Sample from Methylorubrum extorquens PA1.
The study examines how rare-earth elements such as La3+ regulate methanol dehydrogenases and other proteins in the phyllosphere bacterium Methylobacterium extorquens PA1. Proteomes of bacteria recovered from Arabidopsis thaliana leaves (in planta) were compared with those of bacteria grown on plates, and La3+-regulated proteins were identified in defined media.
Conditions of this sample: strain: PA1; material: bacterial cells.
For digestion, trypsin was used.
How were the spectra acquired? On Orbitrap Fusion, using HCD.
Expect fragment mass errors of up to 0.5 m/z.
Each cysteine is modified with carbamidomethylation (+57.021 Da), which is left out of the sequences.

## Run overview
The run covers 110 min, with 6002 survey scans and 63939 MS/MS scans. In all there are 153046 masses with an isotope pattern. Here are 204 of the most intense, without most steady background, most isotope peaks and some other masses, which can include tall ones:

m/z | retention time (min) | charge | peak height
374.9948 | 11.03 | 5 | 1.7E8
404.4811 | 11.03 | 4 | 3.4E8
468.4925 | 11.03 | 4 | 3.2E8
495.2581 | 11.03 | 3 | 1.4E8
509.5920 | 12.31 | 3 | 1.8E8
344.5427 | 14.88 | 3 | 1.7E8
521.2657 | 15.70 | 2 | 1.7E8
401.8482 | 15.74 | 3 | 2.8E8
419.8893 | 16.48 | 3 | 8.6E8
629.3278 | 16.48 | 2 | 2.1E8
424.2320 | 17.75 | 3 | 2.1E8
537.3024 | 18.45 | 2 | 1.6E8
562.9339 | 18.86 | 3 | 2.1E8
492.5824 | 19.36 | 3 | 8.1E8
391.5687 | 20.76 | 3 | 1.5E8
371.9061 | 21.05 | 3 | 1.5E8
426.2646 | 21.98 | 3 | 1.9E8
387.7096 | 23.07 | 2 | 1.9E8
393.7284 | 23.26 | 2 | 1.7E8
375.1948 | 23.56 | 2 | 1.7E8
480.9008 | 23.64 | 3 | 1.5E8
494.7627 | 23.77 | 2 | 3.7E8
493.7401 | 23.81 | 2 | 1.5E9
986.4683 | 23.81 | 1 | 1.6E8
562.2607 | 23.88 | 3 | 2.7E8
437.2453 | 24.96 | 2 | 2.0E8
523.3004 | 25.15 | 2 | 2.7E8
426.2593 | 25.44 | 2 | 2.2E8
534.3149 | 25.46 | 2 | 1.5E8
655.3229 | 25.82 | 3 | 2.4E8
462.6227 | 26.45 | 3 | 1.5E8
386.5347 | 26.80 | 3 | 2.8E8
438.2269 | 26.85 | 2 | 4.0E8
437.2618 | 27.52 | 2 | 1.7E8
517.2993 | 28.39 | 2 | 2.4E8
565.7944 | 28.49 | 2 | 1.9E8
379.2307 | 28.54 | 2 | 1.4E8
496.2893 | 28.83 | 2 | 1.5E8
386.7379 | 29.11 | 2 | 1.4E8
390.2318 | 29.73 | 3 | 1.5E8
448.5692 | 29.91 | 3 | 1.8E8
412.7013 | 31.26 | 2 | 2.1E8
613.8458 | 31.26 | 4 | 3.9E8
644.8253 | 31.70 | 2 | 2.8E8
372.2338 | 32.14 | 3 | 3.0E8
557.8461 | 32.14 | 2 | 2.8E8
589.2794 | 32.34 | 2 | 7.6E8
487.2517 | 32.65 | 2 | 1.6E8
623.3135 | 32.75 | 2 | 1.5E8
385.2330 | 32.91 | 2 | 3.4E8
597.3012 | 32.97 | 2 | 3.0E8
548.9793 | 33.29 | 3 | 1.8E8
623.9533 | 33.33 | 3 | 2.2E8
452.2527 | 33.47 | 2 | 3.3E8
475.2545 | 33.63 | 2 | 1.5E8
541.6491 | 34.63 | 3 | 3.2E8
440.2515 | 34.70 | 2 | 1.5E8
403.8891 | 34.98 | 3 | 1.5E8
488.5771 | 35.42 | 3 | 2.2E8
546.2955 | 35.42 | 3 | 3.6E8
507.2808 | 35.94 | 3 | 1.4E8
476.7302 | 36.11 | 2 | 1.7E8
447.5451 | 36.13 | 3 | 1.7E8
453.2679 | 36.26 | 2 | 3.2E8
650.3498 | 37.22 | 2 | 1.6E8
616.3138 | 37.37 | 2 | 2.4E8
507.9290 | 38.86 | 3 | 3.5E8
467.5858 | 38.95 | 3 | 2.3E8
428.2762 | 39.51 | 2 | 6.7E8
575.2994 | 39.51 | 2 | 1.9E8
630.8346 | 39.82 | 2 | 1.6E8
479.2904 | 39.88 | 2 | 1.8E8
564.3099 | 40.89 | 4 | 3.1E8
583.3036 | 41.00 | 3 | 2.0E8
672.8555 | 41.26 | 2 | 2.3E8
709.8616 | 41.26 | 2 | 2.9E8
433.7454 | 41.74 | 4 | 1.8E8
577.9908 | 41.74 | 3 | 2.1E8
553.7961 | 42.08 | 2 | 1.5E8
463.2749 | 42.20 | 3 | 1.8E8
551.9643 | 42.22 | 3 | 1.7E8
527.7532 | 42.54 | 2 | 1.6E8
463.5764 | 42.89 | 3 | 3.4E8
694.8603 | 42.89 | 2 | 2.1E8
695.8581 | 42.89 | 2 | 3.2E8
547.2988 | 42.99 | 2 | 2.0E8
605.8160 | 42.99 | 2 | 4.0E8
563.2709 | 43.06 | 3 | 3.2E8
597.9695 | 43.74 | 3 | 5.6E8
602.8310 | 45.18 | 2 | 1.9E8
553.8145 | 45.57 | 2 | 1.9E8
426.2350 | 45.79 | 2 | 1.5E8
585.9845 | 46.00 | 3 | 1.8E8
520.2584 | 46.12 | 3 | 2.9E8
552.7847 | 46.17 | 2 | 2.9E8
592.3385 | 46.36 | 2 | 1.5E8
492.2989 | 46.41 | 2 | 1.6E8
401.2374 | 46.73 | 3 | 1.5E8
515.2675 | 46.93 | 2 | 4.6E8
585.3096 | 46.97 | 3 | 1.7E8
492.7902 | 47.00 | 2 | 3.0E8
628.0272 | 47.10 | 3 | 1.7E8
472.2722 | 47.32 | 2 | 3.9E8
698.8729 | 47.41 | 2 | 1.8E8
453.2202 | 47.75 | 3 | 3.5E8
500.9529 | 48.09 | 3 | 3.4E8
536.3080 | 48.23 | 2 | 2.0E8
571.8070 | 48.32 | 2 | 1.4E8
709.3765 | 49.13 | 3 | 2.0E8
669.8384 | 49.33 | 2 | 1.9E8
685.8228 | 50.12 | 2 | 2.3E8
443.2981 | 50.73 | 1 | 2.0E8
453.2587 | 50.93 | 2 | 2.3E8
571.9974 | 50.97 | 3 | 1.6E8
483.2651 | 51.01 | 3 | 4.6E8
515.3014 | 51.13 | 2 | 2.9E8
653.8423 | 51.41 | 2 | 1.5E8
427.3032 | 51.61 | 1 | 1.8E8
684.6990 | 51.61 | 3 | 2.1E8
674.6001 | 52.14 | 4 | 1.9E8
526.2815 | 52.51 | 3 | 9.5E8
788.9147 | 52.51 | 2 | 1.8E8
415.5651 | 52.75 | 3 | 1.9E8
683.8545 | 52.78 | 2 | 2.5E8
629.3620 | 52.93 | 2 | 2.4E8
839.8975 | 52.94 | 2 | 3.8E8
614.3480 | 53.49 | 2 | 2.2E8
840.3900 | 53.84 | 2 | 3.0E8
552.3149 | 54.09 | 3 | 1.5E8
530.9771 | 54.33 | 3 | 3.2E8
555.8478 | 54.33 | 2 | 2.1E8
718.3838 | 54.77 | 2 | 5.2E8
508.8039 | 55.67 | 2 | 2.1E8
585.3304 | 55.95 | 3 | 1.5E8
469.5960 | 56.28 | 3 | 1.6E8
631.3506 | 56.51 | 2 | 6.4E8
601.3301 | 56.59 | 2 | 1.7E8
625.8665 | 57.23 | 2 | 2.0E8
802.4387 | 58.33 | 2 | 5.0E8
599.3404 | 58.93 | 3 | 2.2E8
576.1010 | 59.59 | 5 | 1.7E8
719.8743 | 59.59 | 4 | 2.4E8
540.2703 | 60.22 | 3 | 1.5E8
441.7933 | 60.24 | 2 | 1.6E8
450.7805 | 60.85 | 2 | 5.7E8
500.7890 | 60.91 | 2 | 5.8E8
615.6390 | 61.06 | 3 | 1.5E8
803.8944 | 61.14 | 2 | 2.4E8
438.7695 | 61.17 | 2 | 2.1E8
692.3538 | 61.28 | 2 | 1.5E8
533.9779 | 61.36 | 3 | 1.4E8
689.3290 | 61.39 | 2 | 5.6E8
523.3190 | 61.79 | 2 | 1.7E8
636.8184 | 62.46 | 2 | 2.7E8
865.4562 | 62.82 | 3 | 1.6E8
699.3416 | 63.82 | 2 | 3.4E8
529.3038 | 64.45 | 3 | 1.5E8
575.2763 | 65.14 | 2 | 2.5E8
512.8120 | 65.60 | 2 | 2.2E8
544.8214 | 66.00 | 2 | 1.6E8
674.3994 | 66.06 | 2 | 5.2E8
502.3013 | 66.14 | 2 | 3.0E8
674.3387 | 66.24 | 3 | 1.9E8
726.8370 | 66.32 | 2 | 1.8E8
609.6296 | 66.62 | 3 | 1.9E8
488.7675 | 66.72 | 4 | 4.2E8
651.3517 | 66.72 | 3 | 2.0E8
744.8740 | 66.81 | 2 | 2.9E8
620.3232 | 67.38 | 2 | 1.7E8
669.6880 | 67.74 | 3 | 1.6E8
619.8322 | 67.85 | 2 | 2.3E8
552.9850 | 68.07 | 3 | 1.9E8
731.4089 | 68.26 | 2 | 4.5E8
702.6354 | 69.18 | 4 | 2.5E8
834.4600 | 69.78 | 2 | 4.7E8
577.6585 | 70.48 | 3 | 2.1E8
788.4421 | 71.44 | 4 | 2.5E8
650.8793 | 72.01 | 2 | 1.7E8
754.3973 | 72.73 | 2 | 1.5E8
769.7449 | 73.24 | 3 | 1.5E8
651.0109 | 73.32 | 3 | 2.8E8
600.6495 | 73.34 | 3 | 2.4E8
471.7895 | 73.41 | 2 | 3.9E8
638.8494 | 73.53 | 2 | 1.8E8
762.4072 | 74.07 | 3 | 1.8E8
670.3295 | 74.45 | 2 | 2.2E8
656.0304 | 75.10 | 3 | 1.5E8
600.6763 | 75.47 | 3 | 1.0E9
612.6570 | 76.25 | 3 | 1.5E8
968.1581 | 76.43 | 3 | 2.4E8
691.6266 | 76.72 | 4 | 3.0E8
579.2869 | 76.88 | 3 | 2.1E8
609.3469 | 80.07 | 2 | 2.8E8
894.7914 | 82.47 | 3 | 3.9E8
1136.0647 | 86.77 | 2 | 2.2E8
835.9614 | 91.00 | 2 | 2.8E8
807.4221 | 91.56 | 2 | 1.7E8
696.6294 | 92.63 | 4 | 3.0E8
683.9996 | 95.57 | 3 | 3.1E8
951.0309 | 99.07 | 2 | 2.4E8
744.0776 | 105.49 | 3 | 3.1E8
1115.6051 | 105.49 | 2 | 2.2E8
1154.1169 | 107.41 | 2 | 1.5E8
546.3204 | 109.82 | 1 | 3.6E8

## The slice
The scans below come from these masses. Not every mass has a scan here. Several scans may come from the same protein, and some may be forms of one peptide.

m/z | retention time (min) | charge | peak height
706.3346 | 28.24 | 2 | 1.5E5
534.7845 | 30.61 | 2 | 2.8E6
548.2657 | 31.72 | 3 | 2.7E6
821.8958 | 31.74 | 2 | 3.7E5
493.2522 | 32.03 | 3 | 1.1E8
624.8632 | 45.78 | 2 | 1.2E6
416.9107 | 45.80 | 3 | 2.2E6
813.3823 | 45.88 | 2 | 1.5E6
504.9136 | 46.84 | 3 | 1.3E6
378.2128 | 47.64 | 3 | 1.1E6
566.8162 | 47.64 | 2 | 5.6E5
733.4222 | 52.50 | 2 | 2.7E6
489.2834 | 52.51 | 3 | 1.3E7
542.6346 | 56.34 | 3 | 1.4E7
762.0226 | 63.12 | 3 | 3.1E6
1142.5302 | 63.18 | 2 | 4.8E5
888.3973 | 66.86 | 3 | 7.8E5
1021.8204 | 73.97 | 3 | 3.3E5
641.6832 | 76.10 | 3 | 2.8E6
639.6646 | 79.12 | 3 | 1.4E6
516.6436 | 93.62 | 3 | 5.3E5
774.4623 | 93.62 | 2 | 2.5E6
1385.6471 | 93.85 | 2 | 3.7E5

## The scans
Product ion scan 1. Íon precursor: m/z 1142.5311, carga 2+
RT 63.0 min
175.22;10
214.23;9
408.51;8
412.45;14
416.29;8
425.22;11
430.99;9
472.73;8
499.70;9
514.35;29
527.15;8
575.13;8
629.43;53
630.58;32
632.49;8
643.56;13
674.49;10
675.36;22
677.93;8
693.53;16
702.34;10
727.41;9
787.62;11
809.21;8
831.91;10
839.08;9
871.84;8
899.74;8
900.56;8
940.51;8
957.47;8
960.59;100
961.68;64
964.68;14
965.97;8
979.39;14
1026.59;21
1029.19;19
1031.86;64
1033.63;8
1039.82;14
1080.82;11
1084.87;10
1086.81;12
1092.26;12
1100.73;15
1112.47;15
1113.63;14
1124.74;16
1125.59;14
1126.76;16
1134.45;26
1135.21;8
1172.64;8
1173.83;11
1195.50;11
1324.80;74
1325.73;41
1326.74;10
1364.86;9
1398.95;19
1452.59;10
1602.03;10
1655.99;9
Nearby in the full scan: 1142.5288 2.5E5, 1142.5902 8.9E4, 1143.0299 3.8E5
Peak annotations:
y1 +R	175.22
y3 +YS	425.22
y8	960.59
y10 +PD	1172.64
y12 +PE	1398.95
y15 +ASV	1655.99
b4	514.35
b5 +D	629.43
b7 +AS	787.62
b10 +VPE	1112.47
b12 +PD	1324.80
y3-NH3	408.51
b13-NH3	1364.86
precursor-NH3(2+)	1134.45
y8 13C	961.68
b10 13C	1113.63
b12 13C	1325.73
Match: IREDDASVPEPDGPFAYYSR [fairly high]
From: Oligopeptidase B (Mchl_0465, B7L0C3, Methylorubrum extorquens)

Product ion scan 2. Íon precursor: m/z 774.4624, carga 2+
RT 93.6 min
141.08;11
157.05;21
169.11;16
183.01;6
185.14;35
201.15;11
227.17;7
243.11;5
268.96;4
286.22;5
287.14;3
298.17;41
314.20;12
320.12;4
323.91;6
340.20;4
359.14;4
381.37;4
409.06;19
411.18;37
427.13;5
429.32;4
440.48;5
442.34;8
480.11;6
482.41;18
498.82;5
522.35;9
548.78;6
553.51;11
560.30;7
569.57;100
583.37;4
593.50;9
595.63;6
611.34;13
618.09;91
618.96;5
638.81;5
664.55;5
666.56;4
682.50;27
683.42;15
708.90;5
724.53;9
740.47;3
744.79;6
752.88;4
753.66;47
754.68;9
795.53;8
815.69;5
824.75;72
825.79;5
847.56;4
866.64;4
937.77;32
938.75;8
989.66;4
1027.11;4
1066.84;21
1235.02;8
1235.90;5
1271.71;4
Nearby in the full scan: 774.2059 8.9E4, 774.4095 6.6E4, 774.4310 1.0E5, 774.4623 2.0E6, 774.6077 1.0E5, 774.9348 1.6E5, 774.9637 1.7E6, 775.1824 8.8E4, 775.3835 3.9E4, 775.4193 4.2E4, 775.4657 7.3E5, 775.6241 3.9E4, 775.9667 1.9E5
Peak annotations:
y5	569.57
y7 +AL	753.66
y8 +A	824.75
y9 +I	937.77
y10 +E	1066.84
y12 +PA	1235.02
y12(2+)	618.09
b2 +AL	185.14
b3 +E	314.20
b4 +P	411.18
b5 +A	482.41
b6 +E	611.34
b7 +I	724.53
b8 +A	795.53
b9 +A	866.64
y6-H2O	664.55
b6-H2O	593.50
a3	286.22
a6	583.37
a2 or y1-H2O	157.05
y6 or y13(2+)	682.50
y7 13C	754.68
y8 13C	825.79
y9 13C	938.75
y12 13C	1235.90
Match: ALEPAEIAALPILAR [high]
From: Homoserine kinase (thrB, A0AAX3WMI4, Methylorubrum extorquens)

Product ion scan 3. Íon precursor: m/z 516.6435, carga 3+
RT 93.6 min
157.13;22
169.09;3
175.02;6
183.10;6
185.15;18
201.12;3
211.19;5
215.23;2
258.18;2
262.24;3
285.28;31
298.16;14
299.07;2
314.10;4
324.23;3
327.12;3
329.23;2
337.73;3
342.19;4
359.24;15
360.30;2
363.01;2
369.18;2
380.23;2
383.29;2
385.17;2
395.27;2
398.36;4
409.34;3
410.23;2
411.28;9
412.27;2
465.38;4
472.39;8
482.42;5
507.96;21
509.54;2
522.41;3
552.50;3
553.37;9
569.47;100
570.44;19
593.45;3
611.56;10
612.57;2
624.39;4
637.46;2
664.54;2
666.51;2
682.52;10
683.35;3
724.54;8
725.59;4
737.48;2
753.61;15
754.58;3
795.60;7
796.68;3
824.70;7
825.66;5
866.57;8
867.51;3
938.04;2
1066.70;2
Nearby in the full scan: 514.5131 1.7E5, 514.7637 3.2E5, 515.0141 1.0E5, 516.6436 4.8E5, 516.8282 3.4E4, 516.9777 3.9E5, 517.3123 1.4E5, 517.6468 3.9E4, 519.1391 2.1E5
Same neutral mass as scan 2, at another charge and at about the same time. Recurring here: scan 2's b6, b7, b8, b9, y5, y7, y8 and y10.
Peak annotations:
y3 +LAR	359.24
y4 +I	472.39
y5 +P	569.47
y5(2+)	285.28
y7 +AL	753.61
y8 +A	824.70
y10 +EI	1066.70
b2 +AL	185.15
b4 +EP	411.28
b5 +A	482.42
b6 +E	611.56
b7 +I	724.54
b7(2+)	363.01
b8 +A	795.60
b8(2+)	398.36
b9 +A	866.57
y5-NH3	552.50
b6-H2O	593.45
a2 or y1-H2O	157.13
y6 or y13(2+)	682.52
y3 13C	360.30
b4 13C	412.27
y5 13C	570.44
b6 13C	612.57
b7 13C	725.59
y7 13C	754.58
b8 13C	796.68
b9 13C	867.51
Match: ALEPAEIAALPILAR [high]
From: Homoserine kinase (thrB, A0AAX3WMI4, Methylorubrum extorquens)

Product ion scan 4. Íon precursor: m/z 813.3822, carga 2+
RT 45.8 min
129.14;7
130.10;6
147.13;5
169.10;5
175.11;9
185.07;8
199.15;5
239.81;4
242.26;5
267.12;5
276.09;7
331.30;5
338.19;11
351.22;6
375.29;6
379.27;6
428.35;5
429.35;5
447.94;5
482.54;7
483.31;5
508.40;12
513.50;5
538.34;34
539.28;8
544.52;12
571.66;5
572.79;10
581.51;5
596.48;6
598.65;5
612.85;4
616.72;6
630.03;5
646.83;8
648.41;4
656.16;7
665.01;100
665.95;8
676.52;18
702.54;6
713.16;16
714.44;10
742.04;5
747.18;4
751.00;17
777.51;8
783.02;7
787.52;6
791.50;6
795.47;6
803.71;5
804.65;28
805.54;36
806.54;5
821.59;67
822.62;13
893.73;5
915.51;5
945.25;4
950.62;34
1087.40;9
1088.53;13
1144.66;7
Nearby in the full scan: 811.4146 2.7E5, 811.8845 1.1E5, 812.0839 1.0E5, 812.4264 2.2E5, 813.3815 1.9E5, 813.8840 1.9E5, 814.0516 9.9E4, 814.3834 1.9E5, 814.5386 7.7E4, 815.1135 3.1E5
Peak annotations:
y1 +R	175.11
y2 +T	276.09
y3 +V	375.29
y4 +Y	538.34
y7 +PAD	821.59
y8 +E	950.62
y9 +H	1087.40
y9(2+)	544.52
y10 +G	1144.66
y10(2+)	572.79
y12(2+) +PS	665.01
y13(2+) +V	714.44
b2 +(pyro)-QS	199.15
b7	676.52
b8 +E	805.54
b11 +PAD	1088.53
b8-H2O	787.52
precursor-H2O(2+)	804.65
b8 13C	806.54
y7 13C	822.62
Match: (pyro)-QSVPSGHEPADYVTR [high]
From: Oligopeptidase B (Mchl_0465, B7L0C3, Methylorubrum extorquens)

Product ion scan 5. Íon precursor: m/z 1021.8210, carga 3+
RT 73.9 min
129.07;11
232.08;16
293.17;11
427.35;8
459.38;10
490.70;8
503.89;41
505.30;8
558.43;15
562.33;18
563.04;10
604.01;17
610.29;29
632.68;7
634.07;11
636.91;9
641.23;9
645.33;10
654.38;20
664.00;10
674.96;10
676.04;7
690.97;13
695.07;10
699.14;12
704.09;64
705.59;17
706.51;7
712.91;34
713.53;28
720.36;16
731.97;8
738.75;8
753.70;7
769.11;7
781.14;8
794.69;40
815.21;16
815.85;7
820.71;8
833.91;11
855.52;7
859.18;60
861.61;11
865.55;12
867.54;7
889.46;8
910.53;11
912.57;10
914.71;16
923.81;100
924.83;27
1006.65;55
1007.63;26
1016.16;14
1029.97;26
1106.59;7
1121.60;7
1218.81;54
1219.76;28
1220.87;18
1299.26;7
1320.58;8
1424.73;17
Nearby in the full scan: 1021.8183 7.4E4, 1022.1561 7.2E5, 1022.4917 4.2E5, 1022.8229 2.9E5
Peak annotations:
y2 +GR	232.08
y4 +NI	459.38
y5 +V	558.43
y6 +F	705.59
y9 +PGF	1006.65
y9(2+)	503.89
y10 +D	1121.60
y11 +P	1218.81
y13(2+) +EE	738.75
y14(2+) +Y	820.71
b10(2+)	562.33
b13 +TTV	1424.73
b13(2+)	712.91
b14(2+) +Y	794.69
b15(2+) +E	859.18
b16(2+) +E	923.81
b13-H2O(2+)	704.09
b16-H2O(2+)	914.71
precursor-H2O(3+)	1016.16
y6 13C	706.51
y9 13C	1007.63
y11 13C	1219.76
Match: HRLGTDQAQ(deam)DTTVYEEPDPGFFVNIGR [low]; alternatively HRLGTDQ(deam)AQDTTVYEEPDPGFFVNIGR [very low]
From: Oligopeptidase B (Mchl_0465, B7L0C3, Methylorubrum extorquens), if the peptide is right

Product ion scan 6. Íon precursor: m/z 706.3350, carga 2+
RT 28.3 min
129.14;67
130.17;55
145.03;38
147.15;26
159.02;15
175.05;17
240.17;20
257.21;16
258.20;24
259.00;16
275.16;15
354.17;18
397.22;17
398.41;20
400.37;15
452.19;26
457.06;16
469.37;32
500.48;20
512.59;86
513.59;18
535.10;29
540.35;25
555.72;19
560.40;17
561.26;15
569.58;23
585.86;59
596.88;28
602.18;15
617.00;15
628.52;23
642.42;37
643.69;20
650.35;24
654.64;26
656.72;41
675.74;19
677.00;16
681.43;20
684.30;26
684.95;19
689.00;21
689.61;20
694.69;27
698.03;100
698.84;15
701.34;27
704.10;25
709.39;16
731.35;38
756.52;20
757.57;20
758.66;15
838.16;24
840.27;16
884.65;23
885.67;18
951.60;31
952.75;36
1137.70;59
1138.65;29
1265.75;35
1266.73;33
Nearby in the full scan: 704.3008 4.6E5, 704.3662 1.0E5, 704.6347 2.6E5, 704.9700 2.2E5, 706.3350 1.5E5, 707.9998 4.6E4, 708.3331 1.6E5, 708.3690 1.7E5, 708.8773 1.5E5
Peak annotations:
y1 +K	147.15
y5	681.43
y7 +RD	952.75
y8(2+) +A	512.59
y9 +D	1138.65
b7	731.35
b9 +YG	951.60
b10 +W	1137.70
b11 +Q	1265.75
y4-H2O	500.48
b11 13C	1266.73
Match: TATDARDYGWQK [high]
From: Homoserine kinase (thrB, A0AAX3WMI4, Methylorubrum extorquens)

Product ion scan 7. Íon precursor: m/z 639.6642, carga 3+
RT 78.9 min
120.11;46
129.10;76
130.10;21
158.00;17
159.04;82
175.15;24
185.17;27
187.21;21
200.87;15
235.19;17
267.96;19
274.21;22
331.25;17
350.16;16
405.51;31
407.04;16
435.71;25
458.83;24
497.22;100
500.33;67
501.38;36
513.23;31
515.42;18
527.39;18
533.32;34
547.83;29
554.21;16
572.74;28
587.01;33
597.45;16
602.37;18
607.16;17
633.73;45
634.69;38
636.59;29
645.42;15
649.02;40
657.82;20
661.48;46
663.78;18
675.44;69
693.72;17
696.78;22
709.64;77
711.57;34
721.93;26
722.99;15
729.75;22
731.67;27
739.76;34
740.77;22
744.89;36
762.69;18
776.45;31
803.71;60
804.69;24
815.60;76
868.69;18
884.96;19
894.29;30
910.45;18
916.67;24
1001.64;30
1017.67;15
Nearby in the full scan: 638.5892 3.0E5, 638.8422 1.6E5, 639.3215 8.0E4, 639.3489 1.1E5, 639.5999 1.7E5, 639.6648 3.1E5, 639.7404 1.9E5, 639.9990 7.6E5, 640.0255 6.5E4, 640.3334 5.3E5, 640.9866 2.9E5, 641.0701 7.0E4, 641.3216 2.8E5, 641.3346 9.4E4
Peak annotations:
y1 +R	175.15
y5	675.44
y6 +K	803.71
y7 +L	916.67
y7(2+)	458.83
y11(2+)	709.64
b4	500.33
b5 +P	597.45
b7 +FA	815.60
b8 +W	1001.64
b11(2+) +LKA	657.82
b12(2+) +E	721.93
imm(F)	120.11
imm(W)	159.04
y6 13C	804.69
Match: RVEDPFAWLKAENWR [high]
From: Oligopeptidase B (Mchl_0465, B7L0C3, Methylorubrum extorquens)

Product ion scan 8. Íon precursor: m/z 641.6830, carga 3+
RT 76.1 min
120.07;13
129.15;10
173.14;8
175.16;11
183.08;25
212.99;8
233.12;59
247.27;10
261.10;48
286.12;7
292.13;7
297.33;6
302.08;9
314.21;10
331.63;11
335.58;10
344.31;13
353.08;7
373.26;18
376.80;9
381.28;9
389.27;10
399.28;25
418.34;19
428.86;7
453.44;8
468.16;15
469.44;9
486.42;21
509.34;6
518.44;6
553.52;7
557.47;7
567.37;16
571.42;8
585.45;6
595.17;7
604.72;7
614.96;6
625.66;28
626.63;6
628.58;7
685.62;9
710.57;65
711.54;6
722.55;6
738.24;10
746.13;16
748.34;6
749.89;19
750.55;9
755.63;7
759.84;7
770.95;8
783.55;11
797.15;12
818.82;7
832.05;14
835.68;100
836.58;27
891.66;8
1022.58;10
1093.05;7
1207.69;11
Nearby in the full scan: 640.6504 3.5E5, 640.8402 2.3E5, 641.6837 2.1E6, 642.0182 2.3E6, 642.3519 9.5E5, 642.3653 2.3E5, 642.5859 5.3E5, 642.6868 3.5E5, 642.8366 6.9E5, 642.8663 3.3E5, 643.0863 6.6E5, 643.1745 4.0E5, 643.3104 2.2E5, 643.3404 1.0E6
Peak annotations:
y1 +R	175.16
y6	738.24
y7 +P	835.68
y7(2+)	418.34
y11	1207.69
y13(2+) +PD	710.57
y14(2+) +A	746.13
y16(2+) +AT	832.05
b2 +LF	261.10
b15(2+)	749.89
b3-H2O	314.21
a2	233.12
y8(2+) or y13-H2O(3+)	468.16
b10-H2O(2+) or b5-H2O	486.42
imm(F)	120.07
y7 13C	836.58
Match: LFATAPDGESVPISLLHR [high]
From: Oligopeptidase B (Mchl_0465, B7L0C3, Methylorubrum extorquens)

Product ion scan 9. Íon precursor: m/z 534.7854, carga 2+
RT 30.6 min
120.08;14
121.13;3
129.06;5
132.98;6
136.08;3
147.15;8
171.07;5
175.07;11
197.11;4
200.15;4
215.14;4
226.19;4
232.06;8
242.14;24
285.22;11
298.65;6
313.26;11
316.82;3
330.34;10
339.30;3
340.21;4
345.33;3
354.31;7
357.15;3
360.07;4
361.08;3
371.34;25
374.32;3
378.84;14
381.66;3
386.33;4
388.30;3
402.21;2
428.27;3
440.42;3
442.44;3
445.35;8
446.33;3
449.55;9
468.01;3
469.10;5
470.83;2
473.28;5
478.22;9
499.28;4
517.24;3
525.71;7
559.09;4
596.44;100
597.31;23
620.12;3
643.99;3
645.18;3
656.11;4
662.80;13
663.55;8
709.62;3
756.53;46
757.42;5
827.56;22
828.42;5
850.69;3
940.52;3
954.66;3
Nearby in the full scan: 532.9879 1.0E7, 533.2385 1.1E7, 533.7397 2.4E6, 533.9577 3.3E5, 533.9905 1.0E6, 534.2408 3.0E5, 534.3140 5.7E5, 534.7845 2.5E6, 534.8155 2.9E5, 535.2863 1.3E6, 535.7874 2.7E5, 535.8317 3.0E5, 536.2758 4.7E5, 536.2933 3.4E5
Peak annotations:
y1 +R	175.07
y3 +PV	371.34
y5 +PQ	596.44
y6 +C	756.53
y6(2+)	378.84
y7 +A	827.56
y8 +L	940.52
y8(2+)	470.83
b2 +AG	129.06
b3 +L	242.14
b4 +A	313.26
b5 +C	473.28
y3-NH3	354.31
a4	285.22
a5	445.35
y5 13C	597.31
y6 13C	757.42
y7 13C	828.42
Match: AGLACPQPVR [high]
From: Homoserine kinase (thrB, A0AAX3WMI4, Methylorubrum extorquens)

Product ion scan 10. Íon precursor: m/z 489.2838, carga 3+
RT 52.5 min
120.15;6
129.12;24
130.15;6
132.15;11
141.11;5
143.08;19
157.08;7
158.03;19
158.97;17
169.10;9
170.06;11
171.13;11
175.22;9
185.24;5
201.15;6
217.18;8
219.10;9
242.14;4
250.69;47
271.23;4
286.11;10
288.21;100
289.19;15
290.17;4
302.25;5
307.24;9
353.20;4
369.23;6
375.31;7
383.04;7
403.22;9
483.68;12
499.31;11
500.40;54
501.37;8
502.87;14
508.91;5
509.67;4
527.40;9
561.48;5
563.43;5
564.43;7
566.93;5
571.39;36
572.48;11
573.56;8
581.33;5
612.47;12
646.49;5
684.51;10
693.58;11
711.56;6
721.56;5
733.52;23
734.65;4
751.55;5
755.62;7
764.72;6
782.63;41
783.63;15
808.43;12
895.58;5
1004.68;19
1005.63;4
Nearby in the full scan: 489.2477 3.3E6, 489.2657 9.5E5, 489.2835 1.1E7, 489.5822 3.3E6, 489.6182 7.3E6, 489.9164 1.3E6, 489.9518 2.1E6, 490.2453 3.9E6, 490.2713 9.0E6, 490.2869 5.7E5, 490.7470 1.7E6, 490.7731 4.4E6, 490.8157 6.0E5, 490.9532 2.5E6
Peak annotations:
y1 +R	175.22
y2 +I	288.21
y3 +D	403.22
y4 +P	500.40
y4(2+)	250.69
y5 +A	571.39
y6 +L	684.51
y7 +A	755.62
b5	527.40
b7 +PS	711.56
b8 +A	782.63
b9 +L	895.58
b13(2+)	646.49
y2-NH3	271.23
y4 13C	501.37
y5 13C	572.48
b8 13C	783.63
Match: AVLKDPSALAPDIR [high]
From: Oligopeptidase B (Mchl_0465, B7L0C3, Methylorubrum extorquens)

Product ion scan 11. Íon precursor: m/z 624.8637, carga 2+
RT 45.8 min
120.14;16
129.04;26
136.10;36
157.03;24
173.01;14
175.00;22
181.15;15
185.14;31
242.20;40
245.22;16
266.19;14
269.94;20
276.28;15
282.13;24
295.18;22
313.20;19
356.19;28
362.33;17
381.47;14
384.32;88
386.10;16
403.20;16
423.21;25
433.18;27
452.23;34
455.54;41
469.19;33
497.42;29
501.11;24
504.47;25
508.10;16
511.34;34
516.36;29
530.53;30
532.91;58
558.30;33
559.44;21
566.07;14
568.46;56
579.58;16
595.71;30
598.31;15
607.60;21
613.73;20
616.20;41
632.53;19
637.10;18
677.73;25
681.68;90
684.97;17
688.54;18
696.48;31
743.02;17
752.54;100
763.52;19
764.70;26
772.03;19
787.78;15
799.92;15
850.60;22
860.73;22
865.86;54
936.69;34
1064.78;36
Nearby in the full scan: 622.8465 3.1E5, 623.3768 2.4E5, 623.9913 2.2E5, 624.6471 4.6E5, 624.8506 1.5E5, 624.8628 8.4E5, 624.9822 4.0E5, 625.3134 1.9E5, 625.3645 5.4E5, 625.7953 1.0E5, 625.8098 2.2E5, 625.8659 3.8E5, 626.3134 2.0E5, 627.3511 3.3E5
Peak annotations:
y1 +R	175.00
y5	511.34
y7 +GL	681.68
y8 +A	752.54
y9 +L	865.86
y10 +A	936.69
y10(2+)	469.19
y11(2+) +A	504.47
y12 +G	1064.78
y12(2+)	532.91
b2 +AL	185.14
b3 +G	242.20
b4 +A	313.20
b5 +A	384.32
b6 +L	497.42
b7 +A	568.46
b4-H2O	295.18
a5 or y4-H2O	356.19
b8-H2O or y6-NH3	607.60
precursor-H2O(2+)	616.20
Match: ALGAALAGLHAAGR [high]
From: Homoserine kinase (thrB, A0AAX3WMI4, Methylorubrum extorquens)

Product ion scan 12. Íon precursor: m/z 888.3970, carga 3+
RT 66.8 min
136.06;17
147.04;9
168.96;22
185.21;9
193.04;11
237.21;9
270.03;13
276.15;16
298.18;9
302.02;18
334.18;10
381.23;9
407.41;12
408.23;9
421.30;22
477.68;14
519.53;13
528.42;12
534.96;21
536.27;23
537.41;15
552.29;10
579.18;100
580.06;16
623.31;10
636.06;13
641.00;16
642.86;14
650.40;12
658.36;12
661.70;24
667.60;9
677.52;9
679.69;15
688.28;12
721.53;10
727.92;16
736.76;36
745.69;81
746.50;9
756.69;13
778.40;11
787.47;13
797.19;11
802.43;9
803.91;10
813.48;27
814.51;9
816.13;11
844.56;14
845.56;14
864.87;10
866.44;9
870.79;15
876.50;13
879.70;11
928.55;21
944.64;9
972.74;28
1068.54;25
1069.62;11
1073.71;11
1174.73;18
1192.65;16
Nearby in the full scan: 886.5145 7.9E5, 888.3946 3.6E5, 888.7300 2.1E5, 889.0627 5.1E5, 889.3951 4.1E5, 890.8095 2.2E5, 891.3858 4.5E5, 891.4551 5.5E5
Peak annotations:
y5	650.40
y6 +Y	813.48
y6(2+)	407.41
y7 +D	928.55
y9 +TY	1192.65
y12(2+) +PAE	745.69
b5	667.60
b8 +SSM	972.74
b9 +T	1073.71
b10 +T	1174.73
b13(2+) +PAE	736.76
b10-H2O(2+)	579.18
a8	944.64
y6 13C	814.51
Match: IRFSYSSMTTPAETYDYDCVTR [high]
From: Oligopeptidase B (Mchl_0465, B7L0C3, Methylorubrum extorquens)

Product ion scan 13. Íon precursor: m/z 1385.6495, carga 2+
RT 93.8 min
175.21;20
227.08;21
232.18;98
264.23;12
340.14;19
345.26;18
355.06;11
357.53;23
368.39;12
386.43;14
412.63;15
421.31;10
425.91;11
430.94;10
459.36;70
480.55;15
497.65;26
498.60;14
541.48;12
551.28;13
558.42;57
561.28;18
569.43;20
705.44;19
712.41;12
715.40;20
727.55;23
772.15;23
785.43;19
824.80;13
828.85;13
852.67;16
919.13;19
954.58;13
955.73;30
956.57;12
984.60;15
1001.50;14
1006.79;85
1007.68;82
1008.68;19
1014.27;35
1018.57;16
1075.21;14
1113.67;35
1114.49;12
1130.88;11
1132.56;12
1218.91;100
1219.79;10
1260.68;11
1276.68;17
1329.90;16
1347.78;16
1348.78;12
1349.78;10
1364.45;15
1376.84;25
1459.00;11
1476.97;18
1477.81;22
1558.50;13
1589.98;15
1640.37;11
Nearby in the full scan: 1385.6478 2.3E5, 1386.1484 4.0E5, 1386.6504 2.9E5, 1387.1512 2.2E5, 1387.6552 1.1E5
Peak annotations:
y1 +R	175.21
y2 +G	232.18
y3 +I	345.26
y4 +N	459.36
y5 +V	558.42
y6 +F	705.44
y7 +F	852.67
y9 +PG	1006.79
y11 +PD	1218.91
y12 +E	1347.78
b7	715.40
y5-NH3	541.48
b6-NH3	569.43
b11-H2O	1113.67
b12-H2O	1276.68
precursor-H2O(2+)	1376.84
y11 13C	1219.79
y12 13C	1348.78
Match: LGTDQAQ(deam)DTTVYEEPDPGFFVNIGR [low]; alternatively LGTDQ(deam)AQDTTVYEEPDPGFFVNIGR [very low]
From: Oligopeptidase B (Mchl_0465, B7L0C3, Methylorubrum extorquens)

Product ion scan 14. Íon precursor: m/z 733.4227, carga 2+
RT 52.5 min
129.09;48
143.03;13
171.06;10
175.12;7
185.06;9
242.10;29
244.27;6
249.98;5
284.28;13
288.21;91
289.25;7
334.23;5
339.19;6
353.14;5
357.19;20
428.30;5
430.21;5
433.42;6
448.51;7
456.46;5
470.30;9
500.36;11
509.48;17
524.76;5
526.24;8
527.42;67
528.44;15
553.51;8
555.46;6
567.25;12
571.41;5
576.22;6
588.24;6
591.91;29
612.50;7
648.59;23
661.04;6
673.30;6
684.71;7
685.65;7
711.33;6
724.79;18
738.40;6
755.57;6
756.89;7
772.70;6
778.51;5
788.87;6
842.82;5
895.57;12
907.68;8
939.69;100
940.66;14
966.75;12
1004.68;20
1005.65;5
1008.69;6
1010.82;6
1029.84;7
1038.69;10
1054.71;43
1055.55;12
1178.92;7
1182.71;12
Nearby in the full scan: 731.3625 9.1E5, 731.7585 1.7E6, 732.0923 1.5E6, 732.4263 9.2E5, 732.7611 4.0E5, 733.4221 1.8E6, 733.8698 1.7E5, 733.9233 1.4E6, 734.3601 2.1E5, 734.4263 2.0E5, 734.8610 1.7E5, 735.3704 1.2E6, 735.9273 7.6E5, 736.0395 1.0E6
Same neutral mass as scan 10, at another charge and at about the same time. Shared peaks include scan 10's b5, b7, b9, y1, y2, y4, y5 and y7.
Peak annotations:
y1 +R	175.12
y2 +I	288.21
y4 +PD	500.36
y5 +A	571.41
y7 +AL	755.57
y9 +PS	939.69
y9(2+)	470.30
y10 +D	1054.71
y11 +K	1182.71
y11(2+)	591.91
y12(2+) +L	648.59
b2 +AV	171.06
b3 +L	284.28
b5 +KD	527.42
b7 +PS	711.33
b9 +AL	895.57
b10 +A	966.75
y5-H2O	553.51
y7-NH3	738.40
b5-H2O	509.48
a2	143.03
precursor-H2O(2+)	724.79
b5 13C	528.44
y9 13C	940.66
y10 13C	1055.55
Match: AVLKDPSALAPDIR [high]
From: Oligopeptidase B (Mchl_0465, B7L0C3, Methylorubrum extorquens)

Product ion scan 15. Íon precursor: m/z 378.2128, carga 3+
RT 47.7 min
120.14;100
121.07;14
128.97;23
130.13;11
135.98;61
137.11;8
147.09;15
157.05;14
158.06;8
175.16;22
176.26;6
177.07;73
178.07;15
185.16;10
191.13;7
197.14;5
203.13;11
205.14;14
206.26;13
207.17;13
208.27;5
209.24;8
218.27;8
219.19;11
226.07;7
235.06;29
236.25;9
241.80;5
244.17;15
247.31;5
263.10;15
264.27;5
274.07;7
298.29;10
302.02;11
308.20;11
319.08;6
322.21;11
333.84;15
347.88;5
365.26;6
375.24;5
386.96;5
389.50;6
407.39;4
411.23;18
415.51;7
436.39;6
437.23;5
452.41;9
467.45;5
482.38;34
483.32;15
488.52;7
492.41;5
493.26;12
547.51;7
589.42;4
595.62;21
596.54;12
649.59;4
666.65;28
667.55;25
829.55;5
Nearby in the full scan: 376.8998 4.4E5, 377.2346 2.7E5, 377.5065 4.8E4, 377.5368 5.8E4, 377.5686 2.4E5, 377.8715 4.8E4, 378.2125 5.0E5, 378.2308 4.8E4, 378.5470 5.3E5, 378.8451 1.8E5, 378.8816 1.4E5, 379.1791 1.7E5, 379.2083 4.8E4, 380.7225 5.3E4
Peak annotations:
y1 +R	175.16
y3 +HV	411.23
y4 +A	482.38
y4(2+)	241.80
y5 +I	595.62
y5(2+)	298.29
y6 +A	666.65
y6(2+)	333.84
y7 +Y	829.55
y7(2+)	415.51
b2 +GF	205.14
b4 +VY	467.45
a2	177.07
imm(F)	120.14
imm(Y)	135.98
y4 13C	483.32
Match: GFVYAIAHVR [high]
From: Oligopeptidase B (Mchl_0465, B7L0C3, Methylorubrum extorquens)

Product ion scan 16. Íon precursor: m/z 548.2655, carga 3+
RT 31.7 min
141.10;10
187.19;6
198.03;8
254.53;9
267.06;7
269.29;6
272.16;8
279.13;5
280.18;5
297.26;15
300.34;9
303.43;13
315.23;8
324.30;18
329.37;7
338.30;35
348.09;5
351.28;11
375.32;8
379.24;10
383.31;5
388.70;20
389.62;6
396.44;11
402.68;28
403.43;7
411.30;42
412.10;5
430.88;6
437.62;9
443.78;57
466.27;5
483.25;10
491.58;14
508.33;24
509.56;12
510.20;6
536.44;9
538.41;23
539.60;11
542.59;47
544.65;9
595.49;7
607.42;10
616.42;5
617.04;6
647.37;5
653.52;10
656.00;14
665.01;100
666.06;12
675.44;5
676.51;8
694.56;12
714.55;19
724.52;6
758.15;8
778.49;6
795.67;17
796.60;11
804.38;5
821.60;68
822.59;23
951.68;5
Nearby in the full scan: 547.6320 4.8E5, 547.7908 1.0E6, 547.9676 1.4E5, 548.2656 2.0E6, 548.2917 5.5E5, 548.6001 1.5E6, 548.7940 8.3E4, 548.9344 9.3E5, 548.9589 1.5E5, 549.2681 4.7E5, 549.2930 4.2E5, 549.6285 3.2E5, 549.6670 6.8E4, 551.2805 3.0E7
Compared with scan 4, this peptide measures about 17.02 Da heavier. Shared peaks include scan 4's y3, y4, y7, y12(2+) and y13(2+).
Peak annotations:
y3 +VTR	375.32
y4 +Y	538.41
y5 +D	653.52
y6 +A	724.52
y7 +P	821.60
y7(2+)	411.30
y11(2+)	616.42
y12(2+) +P	665.01
y12(3+)	443.78
y13(2+) +V	714.55
y14(2+) +S	758.15
b3 +QSV	315.23
y12-H2O(2+)	656.00
b3-H2O	297.26
b7-H2O(2+)	338.30
y9(2+) or b11-H2O(2+)	544.65
precursor-H2O(3+)	542.59
y4 13C	539.60
Match: QSVPSGHEPADYVTR [high]
From: Oligopeptidase B (Mchl_0465, B7L0C3, Methylorubrum extorquens)

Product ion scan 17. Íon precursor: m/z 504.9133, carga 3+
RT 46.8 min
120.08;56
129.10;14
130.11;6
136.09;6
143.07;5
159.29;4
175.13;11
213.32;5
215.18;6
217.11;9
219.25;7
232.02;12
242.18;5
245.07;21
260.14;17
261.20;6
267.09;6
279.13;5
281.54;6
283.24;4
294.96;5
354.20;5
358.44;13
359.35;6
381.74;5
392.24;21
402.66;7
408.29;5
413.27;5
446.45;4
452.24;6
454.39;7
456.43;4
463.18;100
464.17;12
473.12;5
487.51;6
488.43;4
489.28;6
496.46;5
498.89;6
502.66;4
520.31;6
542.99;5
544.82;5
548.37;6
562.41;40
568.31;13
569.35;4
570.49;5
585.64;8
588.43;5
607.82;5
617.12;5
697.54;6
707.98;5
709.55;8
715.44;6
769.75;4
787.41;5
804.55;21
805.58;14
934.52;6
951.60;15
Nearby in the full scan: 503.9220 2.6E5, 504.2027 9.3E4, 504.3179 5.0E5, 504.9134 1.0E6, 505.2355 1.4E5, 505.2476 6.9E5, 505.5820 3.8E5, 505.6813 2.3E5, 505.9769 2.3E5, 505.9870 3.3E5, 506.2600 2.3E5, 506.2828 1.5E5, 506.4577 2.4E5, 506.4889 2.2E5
Peak annotations:
y1 +R	175.13
y3 +CG	392.24
y5 +VA	562.41
y6 +F	709.55
b5	588.43
b7 +TD	804.55
b8 +F	951.60
b5-H2O	570.49
y2 or y4(2+)	232.02
y4 or y8(2+)	463.18
imm(F)	120.08
b7 13C	805.58
Match: KPNTFTDFVACGR [high]
From: Oligopeptidase B (Mchl_0465, B7L0C3, Methylorubrum extorquens)

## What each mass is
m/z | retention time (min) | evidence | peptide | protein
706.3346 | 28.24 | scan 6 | TATDARDYGWQK | thrB
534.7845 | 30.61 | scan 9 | AGLACPQPVR | thrB
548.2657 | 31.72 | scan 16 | QSVPSGHEPADYVTR | Oligopeptidase B (B7L0C3)
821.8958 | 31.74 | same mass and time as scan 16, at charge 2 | QSVPSGHEPADYVTR | Oligopeptidase B (B7L0C3)
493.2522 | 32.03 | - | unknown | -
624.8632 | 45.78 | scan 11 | ALGAALAGLHAAGR | thrB
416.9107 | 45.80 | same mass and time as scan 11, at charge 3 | ALGAALAGLHAAGR | thrB
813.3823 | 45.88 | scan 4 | (pyro)-QSVPSGHEPADYVTR | Oligopeptidase B (B7L0C3)
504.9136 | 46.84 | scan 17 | KPNTFTDFVACGR | Oligopeptidase B (B7L0C3)
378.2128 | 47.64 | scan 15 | GFVYAIAHVR | Oligopeptidase B (B7L0C3)
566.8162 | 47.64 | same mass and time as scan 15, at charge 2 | GFVYAIAHVR | Oligopeptidase B (B7L0C3)
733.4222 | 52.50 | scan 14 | AVLKDPSALAPDIR | Oligopeptidase B (B7L0C3)
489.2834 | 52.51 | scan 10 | AVLKDPSALAPDIR | Oligopeptidase B (B7L0C3)
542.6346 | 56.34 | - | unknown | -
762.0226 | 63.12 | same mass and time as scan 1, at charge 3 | IREDDASVPEPDGPFAYYSR | Oligopeptidase B (B7L0C3)
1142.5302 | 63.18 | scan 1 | IREDDASVPEPDGPFAYYSR | Oligopeptidase B (B7L0C3)
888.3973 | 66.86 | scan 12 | IRFSYSSMTTPAETYDYDCVTR | Oligopeptidase B (B7L0C3)
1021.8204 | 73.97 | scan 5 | HRLGTDQAQ(deam)DTTVYEEPDPGFFVNIGR (only a guess) | Oligopeptidase B (B7L0C3), if the peptide is right
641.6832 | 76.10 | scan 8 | LFATAPDGESVPISLLHR | Oligopeptidase B (B7L0C3)
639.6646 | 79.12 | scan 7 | RVEDPFAWLKAENWR | Oligopeptidase B (B7L0C3)
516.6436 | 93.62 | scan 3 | ALEPAEIAALPILAR | thrB
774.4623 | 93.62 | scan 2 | ALEPAEIAALPILAR | thrB
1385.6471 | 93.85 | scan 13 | LGTDQAQ(deam)DTTVYEEPDPGFFVNIGR (uncertain) | Oligopeptidase B (B7L0C3)

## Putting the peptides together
- Scans 1, 4, 7, 8, 10, 12, 13, 14, 15, 16 and 17: 9 peptides of Oligopeptidase B (Mchl_0465, B7L0C3, Methylorubrum extorquens). These scans cover residues 30-58, 90-109, 234-258, 405-426, 434-448, 450-467, 505-514 and 532-544 of its 715 residues. Scan 5 may belong here too.
- Scans 2, 3, 6, 9 and 11: 4 peptides of Homoserine kinase (thrB, A0AAX3WMI4, Methylorubrum extorquens). These scans cover residues 75-84, 120-133, 256-270 and 310-321 of its 321 residues.